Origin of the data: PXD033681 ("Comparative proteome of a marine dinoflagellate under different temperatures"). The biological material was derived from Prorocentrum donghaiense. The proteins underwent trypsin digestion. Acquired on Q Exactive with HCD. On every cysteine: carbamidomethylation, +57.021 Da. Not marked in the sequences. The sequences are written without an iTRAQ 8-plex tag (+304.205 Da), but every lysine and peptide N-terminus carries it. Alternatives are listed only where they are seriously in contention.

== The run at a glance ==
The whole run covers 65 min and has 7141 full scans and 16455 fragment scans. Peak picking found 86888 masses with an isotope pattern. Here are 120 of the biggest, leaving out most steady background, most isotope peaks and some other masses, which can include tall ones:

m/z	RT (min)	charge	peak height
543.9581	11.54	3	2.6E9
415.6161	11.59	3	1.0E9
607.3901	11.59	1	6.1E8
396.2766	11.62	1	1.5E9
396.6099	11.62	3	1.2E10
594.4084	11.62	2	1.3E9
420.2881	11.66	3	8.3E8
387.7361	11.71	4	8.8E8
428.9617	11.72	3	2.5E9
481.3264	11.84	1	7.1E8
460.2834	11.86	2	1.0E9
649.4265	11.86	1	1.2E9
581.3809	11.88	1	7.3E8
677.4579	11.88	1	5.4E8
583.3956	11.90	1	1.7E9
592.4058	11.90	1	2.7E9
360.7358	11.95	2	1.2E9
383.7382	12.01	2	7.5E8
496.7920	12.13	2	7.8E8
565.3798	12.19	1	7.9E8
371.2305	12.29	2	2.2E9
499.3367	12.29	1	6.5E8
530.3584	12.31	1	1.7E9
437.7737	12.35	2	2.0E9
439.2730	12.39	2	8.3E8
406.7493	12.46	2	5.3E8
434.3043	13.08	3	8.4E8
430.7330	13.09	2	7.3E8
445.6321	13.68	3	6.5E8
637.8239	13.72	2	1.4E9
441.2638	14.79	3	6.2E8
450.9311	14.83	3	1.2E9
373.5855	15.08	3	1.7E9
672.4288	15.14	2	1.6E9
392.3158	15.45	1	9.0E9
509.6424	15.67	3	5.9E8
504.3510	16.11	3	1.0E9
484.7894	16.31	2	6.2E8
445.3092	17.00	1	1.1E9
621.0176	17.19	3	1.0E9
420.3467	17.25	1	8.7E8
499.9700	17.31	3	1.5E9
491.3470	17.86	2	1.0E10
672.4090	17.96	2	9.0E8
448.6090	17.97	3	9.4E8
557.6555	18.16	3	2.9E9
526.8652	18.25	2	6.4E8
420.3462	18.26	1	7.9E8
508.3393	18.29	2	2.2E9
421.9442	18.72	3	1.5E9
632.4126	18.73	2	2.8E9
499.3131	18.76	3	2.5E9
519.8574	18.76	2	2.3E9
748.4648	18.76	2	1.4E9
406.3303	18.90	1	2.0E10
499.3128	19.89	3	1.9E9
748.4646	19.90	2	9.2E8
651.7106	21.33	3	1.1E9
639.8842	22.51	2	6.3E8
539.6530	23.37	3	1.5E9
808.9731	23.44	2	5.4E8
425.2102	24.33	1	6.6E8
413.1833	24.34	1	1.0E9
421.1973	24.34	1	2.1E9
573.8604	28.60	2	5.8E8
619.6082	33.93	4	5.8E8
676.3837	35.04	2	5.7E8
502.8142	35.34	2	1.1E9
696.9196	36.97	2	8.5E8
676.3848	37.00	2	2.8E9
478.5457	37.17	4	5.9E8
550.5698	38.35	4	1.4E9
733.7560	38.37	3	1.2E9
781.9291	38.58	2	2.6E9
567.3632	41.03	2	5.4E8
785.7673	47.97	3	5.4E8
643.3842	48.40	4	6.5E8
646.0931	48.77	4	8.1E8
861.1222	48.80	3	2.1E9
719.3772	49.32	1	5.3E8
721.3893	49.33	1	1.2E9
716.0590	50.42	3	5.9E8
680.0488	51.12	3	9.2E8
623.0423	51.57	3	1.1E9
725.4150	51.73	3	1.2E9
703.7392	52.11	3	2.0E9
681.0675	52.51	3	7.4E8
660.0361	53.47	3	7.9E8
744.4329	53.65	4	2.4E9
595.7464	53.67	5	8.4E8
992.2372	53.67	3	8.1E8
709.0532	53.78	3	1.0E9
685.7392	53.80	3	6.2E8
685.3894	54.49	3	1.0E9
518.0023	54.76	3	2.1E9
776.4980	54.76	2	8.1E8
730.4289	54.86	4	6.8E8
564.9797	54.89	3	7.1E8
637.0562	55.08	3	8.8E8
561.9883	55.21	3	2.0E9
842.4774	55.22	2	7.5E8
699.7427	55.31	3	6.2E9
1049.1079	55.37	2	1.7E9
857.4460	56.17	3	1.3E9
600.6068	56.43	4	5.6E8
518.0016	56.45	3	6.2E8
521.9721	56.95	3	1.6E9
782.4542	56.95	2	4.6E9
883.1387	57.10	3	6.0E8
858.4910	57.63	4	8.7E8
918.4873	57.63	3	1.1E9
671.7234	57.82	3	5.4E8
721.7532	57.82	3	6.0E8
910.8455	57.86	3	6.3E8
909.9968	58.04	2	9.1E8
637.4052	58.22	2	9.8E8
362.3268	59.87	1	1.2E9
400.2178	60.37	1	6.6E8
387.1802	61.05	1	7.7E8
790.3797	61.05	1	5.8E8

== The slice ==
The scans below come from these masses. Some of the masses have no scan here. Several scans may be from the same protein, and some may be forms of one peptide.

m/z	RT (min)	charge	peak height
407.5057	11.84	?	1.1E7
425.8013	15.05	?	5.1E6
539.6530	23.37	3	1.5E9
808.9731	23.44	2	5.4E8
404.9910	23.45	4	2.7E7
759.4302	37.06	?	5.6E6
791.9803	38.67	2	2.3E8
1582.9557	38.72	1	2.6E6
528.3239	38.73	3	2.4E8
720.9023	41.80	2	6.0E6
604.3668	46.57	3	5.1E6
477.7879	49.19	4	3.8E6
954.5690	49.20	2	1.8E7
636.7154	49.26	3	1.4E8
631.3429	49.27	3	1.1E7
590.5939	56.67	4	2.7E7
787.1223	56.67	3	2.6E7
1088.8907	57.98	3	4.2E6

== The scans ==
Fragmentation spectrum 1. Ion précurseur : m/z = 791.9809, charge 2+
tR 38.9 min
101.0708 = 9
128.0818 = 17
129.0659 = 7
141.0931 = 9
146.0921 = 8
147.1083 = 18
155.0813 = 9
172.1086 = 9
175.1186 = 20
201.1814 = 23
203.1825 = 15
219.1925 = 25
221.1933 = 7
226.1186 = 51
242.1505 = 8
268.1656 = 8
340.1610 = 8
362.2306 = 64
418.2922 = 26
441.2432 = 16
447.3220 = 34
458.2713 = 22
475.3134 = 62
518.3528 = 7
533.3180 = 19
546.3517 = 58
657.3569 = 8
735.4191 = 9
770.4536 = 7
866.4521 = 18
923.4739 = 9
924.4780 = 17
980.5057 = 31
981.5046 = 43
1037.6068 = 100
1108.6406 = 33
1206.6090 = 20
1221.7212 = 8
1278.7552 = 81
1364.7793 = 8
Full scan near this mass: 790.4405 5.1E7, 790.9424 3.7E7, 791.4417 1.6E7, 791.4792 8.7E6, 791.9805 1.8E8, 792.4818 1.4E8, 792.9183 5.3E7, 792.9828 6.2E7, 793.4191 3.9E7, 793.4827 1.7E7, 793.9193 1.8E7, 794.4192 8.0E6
Peak labels: 101.0708 -> immonium Q | 155.0813 -> internal PG | 175.1186 -> y1 | 226.1186 -> internal APG | 242.1505 -> internal IQ | 268.1656 -> internal PGL | 362.2306 -> b1 | 441.2432 -> y4-NH3 | 447.3220 -> a2 | 458.2713 -> y4 | 475.3134 -> b2 | 518.3528 -> a3 | 546.3517 -> b3 | 657.3569 -> y6 | 770.4536 -> y7 | 1037.6068 -> y10 | 1108.6406 -> y11 | 1221.7212 -> y12
Sequence: GLAPGLIQAPVSR
Conf.: 0.99

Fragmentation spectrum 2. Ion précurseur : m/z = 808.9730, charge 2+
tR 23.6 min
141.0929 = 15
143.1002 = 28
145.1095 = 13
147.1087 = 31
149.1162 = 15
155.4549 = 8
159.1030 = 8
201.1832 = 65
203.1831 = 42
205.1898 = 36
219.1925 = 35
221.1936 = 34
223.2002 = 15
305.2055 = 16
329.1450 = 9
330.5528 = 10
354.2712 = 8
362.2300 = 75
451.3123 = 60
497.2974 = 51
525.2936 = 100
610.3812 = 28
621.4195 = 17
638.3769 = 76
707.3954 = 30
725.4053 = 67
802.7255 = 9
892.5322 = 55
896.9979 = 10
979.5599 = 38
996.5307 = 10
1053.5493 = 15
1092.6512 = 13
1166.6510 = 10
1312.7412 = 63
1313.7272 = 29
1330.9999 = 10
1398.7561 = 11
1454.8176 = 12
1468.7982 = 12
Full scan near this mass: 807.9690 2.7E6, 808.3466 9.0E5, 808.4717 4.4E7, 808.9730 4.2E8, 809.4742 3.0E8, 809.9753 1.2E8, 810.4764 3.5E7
Peak labels: 329.1450 -> internal PSSG | 362.2300 -> b1 | 451.3123 -> y1 | 497.2974 -> a2 | 525.2936 -> b2 | 610.3812 -> a3 | 621.4195 -> y3 | 638.3769 -> b3 | 707.3954 -> b4-H2O | 725.4053 -> b4 | 892.5322 -> y6 | 979.5599 -> y7 | 996.5307 -> b7 | 1053.5493 -> b8 | 1092.6512 -> y8 | 1166.6510 -> b9
Sequence: GYLSPSSGLK
Conf.: 0.99

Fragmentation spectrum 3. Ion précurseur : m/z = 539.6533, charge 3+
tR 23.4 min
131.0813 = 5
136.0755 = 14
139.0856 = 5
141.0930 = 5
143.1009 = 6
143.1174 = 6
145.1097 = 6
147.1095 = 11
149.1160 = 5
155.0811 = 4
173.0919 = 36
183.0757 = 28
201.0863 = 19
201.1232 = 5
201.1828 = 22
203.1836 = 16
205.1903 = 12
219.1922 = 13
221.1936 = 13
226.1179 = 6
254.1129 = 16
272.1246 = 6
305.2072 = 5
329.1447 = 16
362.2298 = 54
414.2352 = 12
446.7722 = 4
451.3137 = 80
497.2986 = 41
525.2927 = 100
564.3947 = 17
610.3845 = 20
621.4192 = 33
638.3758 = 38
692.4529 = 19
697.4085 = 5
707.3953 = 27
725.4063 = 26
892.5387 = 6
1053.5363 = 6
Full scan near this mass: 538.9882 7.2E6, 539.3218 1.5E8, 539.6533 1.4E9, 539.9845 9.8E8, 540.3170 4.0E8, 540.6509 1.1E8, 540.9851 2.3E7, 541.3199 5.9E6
The same neutral mass as scan 2, in a different charge state and at about the same time. The peaks in common include scan 2's b1, b2, b3, b4, b8, y1, y3 and y6.
Peak labels: 136.0755 -> immonium Y | 201.1232 -> internal LS | 305.2072 -> tag ion | 329.1447 -> internal PSSG | 362.2298 -> b1 | 446.7722 -> y6^2 | 451.3137 -> y1 | 497.2986 -> a2 | 525.2927 -> b2 | 564.3947 -> y2 | 610.3845 -> a3 | 621.4192 -> y3 | 638.3758 -> b3 | 697.4085 -> a4 | 707.3953 -> b4-H2O | 725.4063 -> b4 | 892.5387 -> y6 | 1053.5363 -> b8
Sequence: GYLSPSSGLK
Conf.: 0.99

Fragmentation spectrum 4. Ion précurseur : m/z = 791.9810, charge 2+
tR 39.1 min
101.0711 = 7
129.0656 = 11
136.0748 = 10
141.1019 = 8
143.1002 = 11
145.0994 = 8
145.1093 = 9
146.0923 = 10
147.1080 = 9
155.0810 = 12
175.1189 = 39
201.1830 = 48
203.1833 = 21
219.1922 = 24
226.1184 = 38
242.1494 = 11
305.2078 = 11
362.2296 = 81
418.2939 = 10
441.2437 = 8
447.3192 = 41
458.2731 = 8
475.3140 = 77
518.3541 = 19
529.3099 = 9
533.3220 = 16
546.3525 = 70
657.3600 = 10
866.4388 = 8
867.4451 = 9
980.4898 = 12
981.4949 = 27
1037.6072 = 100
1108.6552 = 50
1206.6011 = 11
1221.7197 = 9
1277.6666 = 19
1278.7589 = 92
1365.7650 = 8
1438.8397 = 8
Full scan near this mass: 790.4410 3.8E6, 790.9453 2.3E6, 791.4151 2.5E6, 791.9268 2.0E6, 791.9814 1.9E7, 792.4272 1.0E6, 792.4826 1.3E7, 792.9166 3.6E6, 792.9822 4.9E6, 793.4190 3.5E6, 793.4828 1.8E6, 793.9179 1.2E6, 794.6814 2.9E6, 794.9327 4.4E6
Same precursor as scan 1 and at about the same time. Recurring here: that scan's b2, b3, y1, y4, y6, y10, y11 and y12.
Peak labels: 101.0711 -> immonium Q | 155.0810 -> internal PG | 175.1189 -> y1 | 226.1184 -> internal APG | 242.1494 -> internal IQ | 362.2296 -> b1 | 441.2437 -> y4-NH3 | 447.3192 -> a2 | 458.2731 -> y4 | 475.3140 -> b2 | 518.3541 -> a3 | 529.3099 -> y5 | 546.3525 -> b3 | 657.3600 -> y6 | 1037.6072 -> y10 | 1108.6552 -> y11 | 1221.7197 -> y12
Sequence: GLAPGLIQAPVSR
Conf.: 0.99

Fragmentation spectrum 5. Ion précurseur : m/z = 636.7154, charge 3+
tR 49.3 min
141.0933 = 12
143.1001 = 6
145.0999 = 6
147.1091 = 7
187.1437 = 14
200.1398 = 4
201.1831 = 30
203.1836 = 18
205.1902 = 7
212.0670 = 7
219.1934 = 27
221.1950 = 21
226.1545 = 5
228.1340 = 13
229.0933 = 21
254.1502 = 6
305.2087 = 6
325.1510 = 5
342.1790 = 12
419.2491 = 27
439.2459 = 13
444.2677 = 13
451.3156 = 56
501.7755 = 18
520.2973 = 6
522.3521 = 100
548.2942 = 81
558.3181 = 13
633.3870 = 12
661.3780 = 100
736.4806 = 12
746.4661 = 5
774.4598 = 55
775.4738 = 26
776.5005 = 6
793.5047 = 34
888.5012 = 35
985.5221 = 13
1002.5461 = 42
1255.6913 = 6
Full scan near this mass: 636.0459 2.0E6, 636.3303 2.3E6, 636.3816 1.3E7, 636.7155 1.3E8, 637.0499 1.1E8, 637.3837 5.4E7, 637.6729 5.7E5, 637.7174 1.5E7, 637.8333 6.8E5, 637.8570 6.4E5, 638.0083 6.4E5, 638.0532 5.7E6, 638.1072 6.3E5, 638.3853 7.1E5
Peak labels: 200.1398 -> internal IN-CO | 228.1340 -> internal IN | 229.0933 -> internal NN | 305.2087 -> tag ion | 419.2491 -> b1 | 451.3156 -> y1 | 520.2973 -> a2 | 522.3521 -> y2 | 548.2942 -> b2 | 633.3870 -> a3 | 661.3780 -> b3 | 736.4806 -> y4 | 746.4661 -> a4 | 774.4598 -> b4 | 793.5047 -> y5 | 888.5012 -> b5 | 985.5221 -> b6-NH3 | 1002.5461 -> b6 | 1255.6913 -> b9-H2O
Sequence: NELINNLGTIAK
Conf.: 0.99

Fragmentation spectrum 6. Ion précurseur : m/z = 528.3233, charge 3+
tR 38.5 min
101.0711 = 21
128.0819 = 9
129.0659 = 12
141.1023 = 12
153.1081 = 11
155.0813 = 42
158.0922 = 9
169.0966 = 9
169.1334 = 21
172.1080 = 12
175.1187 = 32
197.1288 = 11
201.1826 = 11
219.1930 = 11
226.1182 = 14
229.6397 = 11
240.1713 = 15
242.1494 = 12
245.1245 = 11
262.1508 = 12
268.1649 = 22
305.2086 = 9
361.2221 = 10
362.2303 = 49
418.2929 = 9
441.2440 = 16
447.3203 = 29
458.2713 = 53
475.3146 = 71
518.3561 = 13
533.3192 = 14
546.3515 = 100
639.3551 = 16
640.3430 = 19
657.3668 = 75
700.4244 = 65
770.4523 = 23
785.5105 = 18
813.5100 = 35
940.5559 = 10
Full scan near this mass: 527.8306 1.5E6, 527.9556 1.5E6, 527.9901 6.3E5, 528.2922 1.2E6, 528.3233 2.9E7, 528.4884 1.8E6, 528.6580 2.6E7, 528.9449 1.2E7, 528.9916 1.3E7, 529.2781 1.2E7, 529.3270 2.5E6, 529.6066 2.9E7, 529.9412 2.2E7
Same neutral mass as scan 4, in a different charge state. Shared peaks include that scan's b1, b2, b3, y1, y4 and y6.
Peak labels: 101.0711 -> immonium Q | 141.1023 -> internal AP-CO | 155.0813 -> internal PG | 158.0922 -> y1-NH3 | 169.0966 -> internal AP | 169.1334 -> internal PV-CO | 172.1080 -> y3-H2O^2 | 175.1187 -> y1 | 197.1288 -> internal PV | 226.1182 -> internal APG | 229.6397 -> y4^2 | 242.1494 -> internal IQ | 245.1245 -> y2-NH3 | 262.1508 -> y2 | 268.1649 -> internal PGL | 361.2221 -> y3 | 362.2303 -> b1 | 441.2440 -> y4-NH3 | 447.3203 -> a2 | 458.2713 -> y4 | 475.3146 -> b2 | 518.3561 -> a3 | 546.3515 -> b3 | 639.3551 -> y6-H2O | 640.3430 -> y6-NH3 | 657.3668 -> y6 | 700.4244 -> b5 | 770.4523 -> y7 | 813.5100 -> b6 | 940.5559 -> y9
Sequence: GLAPGLIQAPVSR
Conf.: 0.99

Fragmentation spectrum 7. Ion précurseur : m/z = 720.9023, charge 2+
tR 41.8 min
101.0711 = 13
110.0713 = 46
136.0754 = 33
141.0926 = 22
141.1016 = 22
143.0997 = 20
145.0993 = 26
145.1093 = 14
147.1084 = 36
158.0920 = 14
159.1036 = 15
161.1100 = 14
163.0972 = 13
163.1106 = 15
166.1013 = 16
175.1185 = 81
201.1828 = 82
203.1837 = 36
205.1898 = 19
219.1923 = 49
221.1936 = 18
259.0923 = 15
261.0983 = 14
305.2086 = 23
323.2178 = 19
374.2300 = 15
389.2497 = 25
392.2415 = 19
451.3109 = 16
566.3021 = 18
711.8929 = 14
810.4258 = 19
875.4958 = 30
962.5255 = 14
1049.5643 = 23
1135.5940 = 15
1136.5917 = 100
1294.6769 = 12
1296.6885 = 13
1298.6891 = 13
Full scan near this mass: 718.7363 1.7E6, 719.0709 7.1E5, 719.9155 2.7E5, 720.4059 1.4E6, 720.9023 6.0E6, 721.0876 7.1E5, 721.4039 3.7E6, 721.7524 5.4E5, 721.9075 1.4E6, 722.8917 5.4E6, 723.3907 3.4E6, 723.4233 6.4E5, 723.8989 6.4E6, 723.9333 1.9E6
Peak labels: 158.0920 -> y1-NH3 | 175.1185 -> y1 | 305.2086 -> tag ion | 389.2497 -> y3 | 392.2415 -> b1 | 566.3021 -> b3 | 711.8929 -> prec-H2O^2 | 810.4258 -> b5 | 875.4958 -> y7 | 962.5255 -> y8 | 1049.5643 -> y9 | 1135.5940 -> b8-H2O
Sequence: SSSPFLETLR
Conf.: 0.99

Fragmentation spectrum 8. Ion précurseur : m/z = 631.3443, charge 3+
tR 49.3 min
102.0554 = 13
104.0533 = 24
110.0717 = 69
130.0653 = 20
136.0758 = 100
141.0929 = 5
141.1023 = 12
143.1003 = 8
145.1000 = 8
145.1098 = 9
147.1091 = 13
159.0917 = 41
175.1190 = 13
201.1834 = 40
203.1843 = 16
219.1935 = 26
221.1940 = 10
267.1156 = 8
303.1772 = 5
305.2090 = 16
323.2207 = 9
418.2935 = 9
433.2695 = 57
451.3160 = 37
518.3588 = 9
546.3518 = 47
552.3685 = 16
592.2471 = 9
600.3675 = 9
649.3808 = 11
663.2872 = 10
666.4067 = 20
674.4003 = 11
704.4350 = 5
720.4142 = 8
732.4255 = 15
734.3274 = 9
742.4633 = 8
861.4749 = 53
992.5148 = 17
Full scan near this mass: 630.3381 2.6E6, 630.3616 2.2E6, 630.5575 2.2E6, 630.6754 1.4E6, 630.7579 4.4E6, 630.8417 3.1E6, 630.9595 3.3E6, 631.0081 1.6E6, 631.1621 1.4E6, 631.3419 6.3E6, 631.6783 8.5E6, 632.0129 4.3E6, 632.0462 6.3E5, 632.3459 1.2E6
Peak labels: 102.0554 -> immonium E | 104.0533 -> immonium M | 136.0758 -> immonium Y | 159.0917 -> immonium W | 305.2090 -> tag ion | 433.2695 -> b1 | 451.3160 -> y1 | 518.3588 -> a2 | 546.3518 -> b2 | 552.3685 -> y2 | 649.3808 -> y3-NH3 | 666.4067 -> y3 | 704.4350 -> a3 | 720.4142 -> y4-NH3 | 732.4255 -> b3 | 861.4749 -> b4 | 992.5148 -> b5
Sequence: QLWEMYANTK
Conf.: 0.99

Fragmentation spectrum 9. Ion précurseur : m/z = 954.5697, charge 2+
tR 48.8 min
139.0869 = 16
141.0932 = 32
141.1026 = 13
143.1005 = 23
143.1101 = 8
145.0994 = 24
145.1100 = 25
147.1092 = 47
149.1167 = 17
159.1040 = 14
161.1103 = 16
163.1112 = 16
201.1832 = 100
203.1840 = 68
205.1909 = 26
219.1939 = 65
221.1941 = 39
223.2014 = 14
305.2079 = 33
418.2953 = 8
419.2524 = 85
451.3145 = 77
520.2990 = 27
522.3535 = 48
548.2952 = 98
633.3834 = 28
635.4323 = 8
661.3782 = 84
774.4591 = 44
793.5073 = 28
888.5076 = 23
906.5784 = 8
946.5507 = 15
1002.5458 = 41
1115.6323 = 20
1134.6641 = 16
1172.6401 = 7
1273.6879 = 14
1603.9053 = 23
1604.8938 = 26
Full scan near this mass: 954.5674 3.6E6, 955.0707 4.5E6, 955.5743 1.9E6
Same neutral mass as scan 5, in a different charge state and at about the same time. Recurring here: scan 5's b2, b3, b4, b5, b6, y1, y2 and y5.
Peak labels: 305.2079 -> tag ion | 419.2524 -> b1 | 451.3145 -> y1 | 520.2990 -> a2 | 522.3535 -> y2 | 548.2952 -> b2 | 633.3834 -> a3 | 635.4323 -> y3 | 661.3782 -> b3 | 774.4591 -> b4 | 793.5073 -> y5 | 888.5076 -> b5 | 906.5784 -> y6 | 1002.5458 -> b6 | 1115.6323 -> b7 | 1134.6641 -> y8 | 1172.6401 -> b8 | 1273.6879 -> b9
Sequence: NELINNLGTIAK
Conf.: 0.99

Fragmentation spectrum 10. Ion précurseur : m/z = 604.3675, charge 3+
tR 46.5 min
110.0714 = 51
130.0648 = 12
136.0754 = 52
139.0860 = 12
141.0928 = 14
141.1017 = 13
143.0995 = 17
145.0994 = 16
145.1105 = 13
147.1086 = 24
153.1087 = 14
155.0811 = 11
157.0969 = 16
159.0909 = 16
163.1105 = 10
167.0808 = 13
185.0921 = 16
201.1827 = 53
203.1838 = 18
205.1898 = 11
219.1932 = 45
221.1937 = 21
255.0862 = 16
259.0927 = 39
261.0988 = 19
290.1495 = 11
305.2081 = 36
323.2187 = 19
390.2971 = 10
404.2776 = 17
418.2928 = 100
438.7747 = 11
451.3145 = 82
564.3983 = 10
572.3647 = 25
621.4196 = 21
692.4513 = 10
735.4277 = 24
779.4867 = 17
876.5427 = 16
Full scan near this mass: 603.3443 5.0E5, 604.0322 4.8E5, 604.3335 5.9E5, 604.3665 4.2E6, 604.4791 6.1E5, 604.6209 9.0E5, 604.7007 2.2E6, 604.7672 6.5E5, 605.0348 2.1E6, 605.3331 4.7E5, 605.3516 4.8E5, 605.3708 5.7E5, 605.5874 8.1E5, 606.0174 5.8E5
Peak labels: 136.0754 -> immonium Y | 305.2081 -> tag ion | 390.2971 -> a1 | 418.2928 -> b1 | 438.7747 -> y6^2 | 451.3145 -> y1 | 564.3983 -> y2 | 572.3647 -> b3 | 621.4196 -> y3 | 692.4513 -> y4 | 735.4277 -> b4 | 779.4867 -> y5 | 876.5427 -> y6
Sequence: LPGYLSPSAGLK
Conf.: 0.65
Could also be: LPGYLSPSAGIK, probability 0.30

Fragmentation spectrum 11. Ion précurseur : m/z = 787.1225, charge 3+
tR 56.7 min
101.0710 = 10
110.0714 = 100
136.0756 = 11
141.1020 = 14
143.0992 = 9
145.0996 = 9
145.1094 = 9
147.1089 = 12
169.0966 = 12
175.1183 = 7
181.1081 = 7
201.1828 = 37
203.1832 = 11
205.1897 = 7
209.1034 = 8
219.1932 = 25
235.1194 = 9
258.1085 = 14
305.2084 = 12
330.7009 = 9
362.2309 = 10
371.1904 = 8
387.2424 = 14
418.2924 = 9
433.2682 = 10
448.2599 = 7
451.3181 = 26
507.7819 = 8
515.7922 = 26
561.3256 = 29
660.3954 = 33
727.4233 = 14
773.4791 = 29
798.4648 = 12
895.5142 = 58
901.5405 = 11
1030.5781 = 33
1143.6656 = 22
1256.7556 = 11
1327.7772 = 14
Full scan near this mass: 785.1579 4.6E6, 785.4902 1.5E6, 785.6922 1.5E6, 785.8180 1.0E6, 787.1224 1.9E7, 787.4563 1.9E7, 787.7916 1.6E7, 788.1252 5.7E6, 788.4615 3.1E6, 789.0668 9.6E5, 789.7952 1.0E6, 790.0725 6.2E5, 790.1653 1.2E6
Peak labels: 101.0710 -> immonium Q | 110.0714 -> immonium H | 141.1020 -> internal PA-CO | 169.0966 -> internal PA | 181.1081 -> internal AH-CO | 209.1034 -> internal AH | 235.1194 -> internal HP | 258.1085 -> internal QE | 305.2084 -> tag ion | 362.2309 -> b1 | 371.1904 -> internal LQE | 433.2682 -> b2 | 448.2599 -> y5^2 | 451.3181 -> y1 | 507.7819 -> y6-H2O^2 | 561.3256 -> b3 | 660.3954 -> b4 | 727.4233 -> y3 | 773.4791 -> b5 | 798.4648 -> y4 | 895.5142 -> y5 | 901.5405 -> b6 | 1030.5781 -> b7 | 1143.6656 -> b8 | 1256.7556 -> b9 | 1327.7772 -> b10
Sequence: GAQVLQELLAHPAFEK
Conf.: 0.99

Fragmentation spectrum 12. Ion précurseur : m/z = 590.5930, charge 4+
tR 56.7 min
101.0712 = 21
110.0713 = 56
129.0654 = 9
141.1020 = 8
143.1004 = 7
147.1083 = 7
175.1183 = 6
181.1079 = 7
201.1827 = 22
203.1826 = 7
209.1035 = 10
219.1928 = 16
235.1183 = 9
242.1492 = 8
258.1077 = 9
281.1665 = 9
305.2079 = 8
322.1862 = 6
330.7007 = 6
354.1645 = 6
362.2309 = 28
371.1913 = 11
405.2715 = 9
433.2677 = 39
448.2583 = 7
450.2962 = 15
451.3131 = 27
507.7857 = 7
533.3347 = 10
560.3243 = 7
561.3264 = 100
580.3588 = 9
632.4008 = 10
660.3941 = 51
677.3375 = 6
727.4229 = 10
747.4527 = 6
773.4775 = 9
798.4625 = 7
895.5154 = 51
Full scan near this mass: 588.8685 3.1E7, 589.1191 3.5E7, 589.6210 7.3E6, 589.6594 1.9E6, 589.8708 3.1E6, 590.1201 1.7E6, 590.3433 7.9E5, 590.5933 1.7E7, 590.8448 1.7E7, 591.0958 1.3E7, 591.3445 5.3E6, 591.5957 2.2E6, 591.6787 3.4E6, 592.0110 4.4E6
Same neutral mass as scan 11, in a different charge state and at about the same time. The peaks in common include scan 11's b3, b4, b5, y1, y3, y4, y5 and y5^2.
Peak labels: 101.0712 -> immonium Q | 110.0713 -> immonium H | 181.1079 -> internal AH-CO | 209.1035 -> internal AH | 235.1183 -> internal HP | 242.1492 -> internal LQ | 258.1077 -> internal QE | 305.2079 -> tag ion | 322.1862 -> internal LAH | 362.2309 -> b1 | 371.1913 -> internal LQE | 405.2715 -> a2 | 433.2677 -> b2 | 448.2583 -> y5^2 | 451.3131 -> y1 | 507.7857 -> y6-H2O^2 | 533.3347 -> a3 | 561.3264 -> b3 | 580.3588 -> y2 | 632.4008 -> a4 | 660.3941 -> b4 | 727.4229 -> y3 | 773.4775 -> b5 | 798.4625 -> y4 | 895.5154 -> y5
Sequence: GAQVLQELLAHPAFEK
Conf.: 0.99

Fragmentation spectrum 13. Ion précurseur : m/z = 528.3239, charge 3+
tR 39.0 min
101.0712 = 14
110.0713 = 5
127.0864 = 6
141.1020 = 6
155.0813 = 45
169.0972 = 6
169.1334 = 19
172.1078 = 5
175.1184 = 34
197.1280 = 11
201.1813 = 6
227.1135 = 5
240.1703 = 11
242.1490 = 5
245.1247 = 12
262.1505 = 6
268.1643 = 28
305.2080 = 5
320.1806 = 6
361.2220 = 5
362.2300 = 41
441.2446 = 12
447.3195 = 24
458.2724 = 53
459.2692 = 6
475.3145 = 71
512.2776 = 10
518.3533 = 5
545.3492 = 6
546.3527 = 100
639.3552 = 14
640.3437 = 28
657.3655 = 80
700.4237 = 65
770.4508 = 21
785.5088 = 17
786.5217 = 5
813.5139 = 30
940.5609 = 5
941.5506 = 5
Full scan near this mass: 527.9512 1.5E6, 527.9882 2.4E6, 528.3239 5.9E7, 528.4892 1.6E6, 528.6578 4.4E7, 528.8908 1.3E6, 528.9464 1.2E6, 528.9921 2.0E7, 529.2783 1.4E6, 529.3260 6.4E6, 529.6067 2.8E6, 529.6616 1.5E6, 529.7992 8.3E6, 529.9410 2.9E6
Same precursor as scan 6. Recurring here: that scan's b6, y1, y2, y3, y4, y6, y7 and y9.
Peak labels: 101.0712 -> immonium Q | 127.0864 -> internal PG-CO | 141.1020 -> internal AP-CO | 155.0813 -> internal PG | 169.0972 -> internal AP | 169.1334 -> internal PV-CO | 172.1078 -> y3-H2O^2 | 175.1184 -> y1 | 197.1280 -> internal PV | 242.1490 -> internal IQ | 245.1247 -> y2-NH3 | 262.1505 -> y2 | 268.1643 -> internal PGL | 320.1806 -> y6-H2O^2 | 361.2220 -> y3 | 362.2300 -> b1 | 441.2446 -> y4-NH3 | 447.3195 -> a2 | 458.2724 -> y4 | 475.3145 -> b2 | 512.2776 -> y5-NH3 | 518.3533 -> a3 | 546.3527 -> b3 | 639.3552 -> y6-H2O | 640.3437 -> y6-NH3 | 657.3655 -> y6 | 700.4237 -> b5 | 770.4508 -> y7 | 813.5139 -> b6 | 940.5609 -> y9
Sequence: GLAPGLIQAPVSR
Conf.: 0.99

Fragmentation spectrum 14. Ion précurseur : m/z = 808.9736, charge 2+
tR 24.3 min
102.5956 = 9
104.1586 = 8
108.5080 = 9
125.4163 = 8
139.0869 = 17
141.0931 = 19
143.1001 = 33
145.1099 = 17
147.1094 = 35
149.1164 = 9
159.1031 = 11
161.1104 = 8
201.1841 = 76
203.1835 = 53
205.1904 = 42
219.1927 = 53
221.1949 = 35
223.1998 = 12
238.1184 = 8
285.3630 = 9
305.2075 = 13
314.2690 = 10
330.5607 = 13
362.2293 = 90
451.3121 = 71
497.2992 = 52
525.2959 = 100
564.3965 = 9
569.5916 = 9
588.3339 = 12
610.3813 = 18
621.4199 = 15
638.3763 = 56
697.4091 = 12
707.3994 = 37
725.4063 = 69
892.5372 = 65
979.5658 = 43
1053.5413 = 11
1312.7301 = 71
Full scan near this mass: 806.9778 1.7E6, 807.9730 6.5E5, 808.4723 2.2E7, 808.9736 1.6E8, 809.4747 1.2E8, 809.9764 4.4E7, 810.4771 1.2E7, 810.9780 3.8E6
The same precursor as scan 2. Recurring here: that scan's b2, b3, b4, b8, y1, y3, y6 and y7.
Peak labels: 305.2075 -> tag ion | 362.2293 -> b1 | 451.3121 -> y1 | 497.2992 -> a2 | 525.2959 -> b2 | 564.3965 -> y2 | 610.3813 -> a3 | 621.4199 -> y3 | 638.3763 -> b3 | 697.4091 -> a4 | 707.3994 -> b4-H2O | 725.4063 -> b4 | 892.5372 -> y6 | 979.5658 -> y7 | 1053.5413 -> b8
Sequence: GYLSPSSGLK
Conf.: 0.99

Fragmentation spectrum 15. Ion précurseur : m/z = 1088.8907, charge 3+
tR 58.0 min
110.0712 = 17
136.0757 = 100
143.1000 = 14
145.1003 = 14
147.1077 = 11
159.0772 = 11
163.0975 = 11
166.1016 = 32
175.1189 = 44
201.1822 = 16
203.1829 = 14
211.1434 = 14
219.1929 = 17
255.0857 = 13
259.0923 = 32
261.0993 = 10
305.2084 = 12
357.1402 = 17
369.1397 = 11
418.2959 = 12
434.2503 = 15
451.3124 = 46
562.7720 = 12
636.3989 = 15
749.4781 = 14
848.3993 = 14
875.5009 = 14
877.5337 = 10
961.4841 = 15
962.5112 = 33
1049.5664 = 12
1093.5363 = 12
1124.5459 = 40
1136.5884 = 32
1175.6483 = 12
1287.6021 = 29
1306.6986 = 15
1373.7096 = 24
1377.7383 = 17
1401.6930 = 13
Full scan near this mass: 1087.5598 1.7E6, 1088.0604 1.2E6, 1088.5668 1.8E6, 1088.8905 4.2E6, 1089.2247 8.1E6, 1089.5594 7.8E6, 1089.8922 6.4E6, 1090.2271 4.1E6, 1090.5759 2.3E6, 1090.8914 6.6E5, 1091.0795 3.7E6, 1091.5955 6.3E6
Relative to scan 7, this peptide measures about 1823.86 Da heavier. Shared peaks include that scan's y1, y7, y8 and y9.
Peak labels: 136.0757 -> immonium Y | 159.0772 -> internal TG | 175.1189 -> y1 | 305.2084 -> tag ion | 434.2503 -> b1 | 848.3993 -> b5 | 875.5009 -> y7 | 961.4841 -> b6 | 962.5112 -> y8 | 1049.5664 -> y9 | 1124.5459 -> b7 | 1136.5884 -> y10 | 1287.6021 -> b8 | 1306.6986 -> y12 | 1377.7383 -> y13
Sequence: EGQNDIYYITGESIAAVSSSPFLETLR
Conf.: 0.90

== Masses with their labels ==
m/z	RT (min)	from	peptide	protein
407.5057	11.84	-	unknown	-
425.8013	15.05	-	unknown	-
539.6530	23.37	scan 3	GYLSPSSGLK	Uncharacterized protein (A0ABN9R5W7)
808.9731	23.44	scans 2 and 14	GYLSPSSGLK	Uncharacterized protein (A0ABN9R5W7)
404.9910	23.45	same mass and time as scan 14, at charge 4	GYLSPSSGLK	Uncharacterized protein (A0ABN9R5W7)
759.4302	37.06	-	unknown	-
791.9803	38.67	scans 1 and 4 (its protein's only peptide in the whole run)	GLAPGLIQAPVSR	Mitochondrial carrier protein (A0ABN9Y2V0) (rests on one peptide)
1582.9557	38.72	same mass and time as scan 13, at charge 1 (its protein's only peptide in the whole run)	GLAPGLIQAPVSR	Mitochondrial carrier protein (A0ABN9Y2V0) (rests on one peptide)
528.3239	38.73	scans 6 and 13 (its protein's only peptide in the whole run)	GLAPGLIQAPVSR	Mitochondrial carrier protein (A0ABN9Y2V0) (rests on one peptide)
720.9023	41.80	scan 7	SSSPFLETLR	Histidine kinase/HSP90-like ATPase domain-containing protein (A0ABN9QPX7)
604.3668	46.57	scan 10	LPGYLSPSAGLK (I or L uncertain)	Uncharacterized protein (A0ABN9R5W7)
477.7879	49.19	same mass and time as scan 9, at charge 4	NELINNLGTIAK	Histidine kinase/HSP90-like ATPase domain-containing protein (A0ABN9QPX7)
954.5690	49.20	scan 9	NELINNLGTIAK	Histidine kinase/HSP90-like ATPase domain-containing protein (A0ABN9QPX7)
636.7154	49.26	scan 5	NELINNLGTIAK	Histidine kinase/HSP90-like ATPase domain-containing protein (A0ABN9QPX7)
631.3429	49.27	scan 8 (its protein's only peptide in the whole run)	QLWEMYANTK	Uncharacterized protein (A0ABN9Q137) (rests on one peptide)
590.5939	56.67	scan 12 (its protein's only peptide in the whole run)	GAQVLQELLAHPAFEK	GUN4-like domain-containing protein (A0ABN9UW68) (rests on one peptide)
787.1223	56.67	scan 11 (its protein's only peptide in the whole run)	GAQVLQELLAHPAFEK	GUN4-like domain-containing protein (A0ABN9UW68) (rests on one peptide)
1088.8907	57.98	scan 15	EGQNDIYYITGESIAAVSSSPFLETLR	Histidine kinase/HSP90-like ATPase domain-containing protein (A0ABN9QPX7)

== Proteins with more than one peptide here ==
- Scans 2, 3, 10 and 14: 2 peptides of Uncharacterized protein (PCOR1329_LOCUS16203, A0ABN9R5W7, Prorocentrum cordatum). These scans cover residues 160-171 and 334-343 of its 1683 residues.
- Scans 5, 7, 9 and 15: 3 peptides of Histidine kinase/HSP90-like ATPase domain-containing protein (PCOR1329_LOCUS13902, A0ABN9QPX7, Prorocentrum cordatum). These scans cover residues 86-97 and 465-491 of its 709 residues.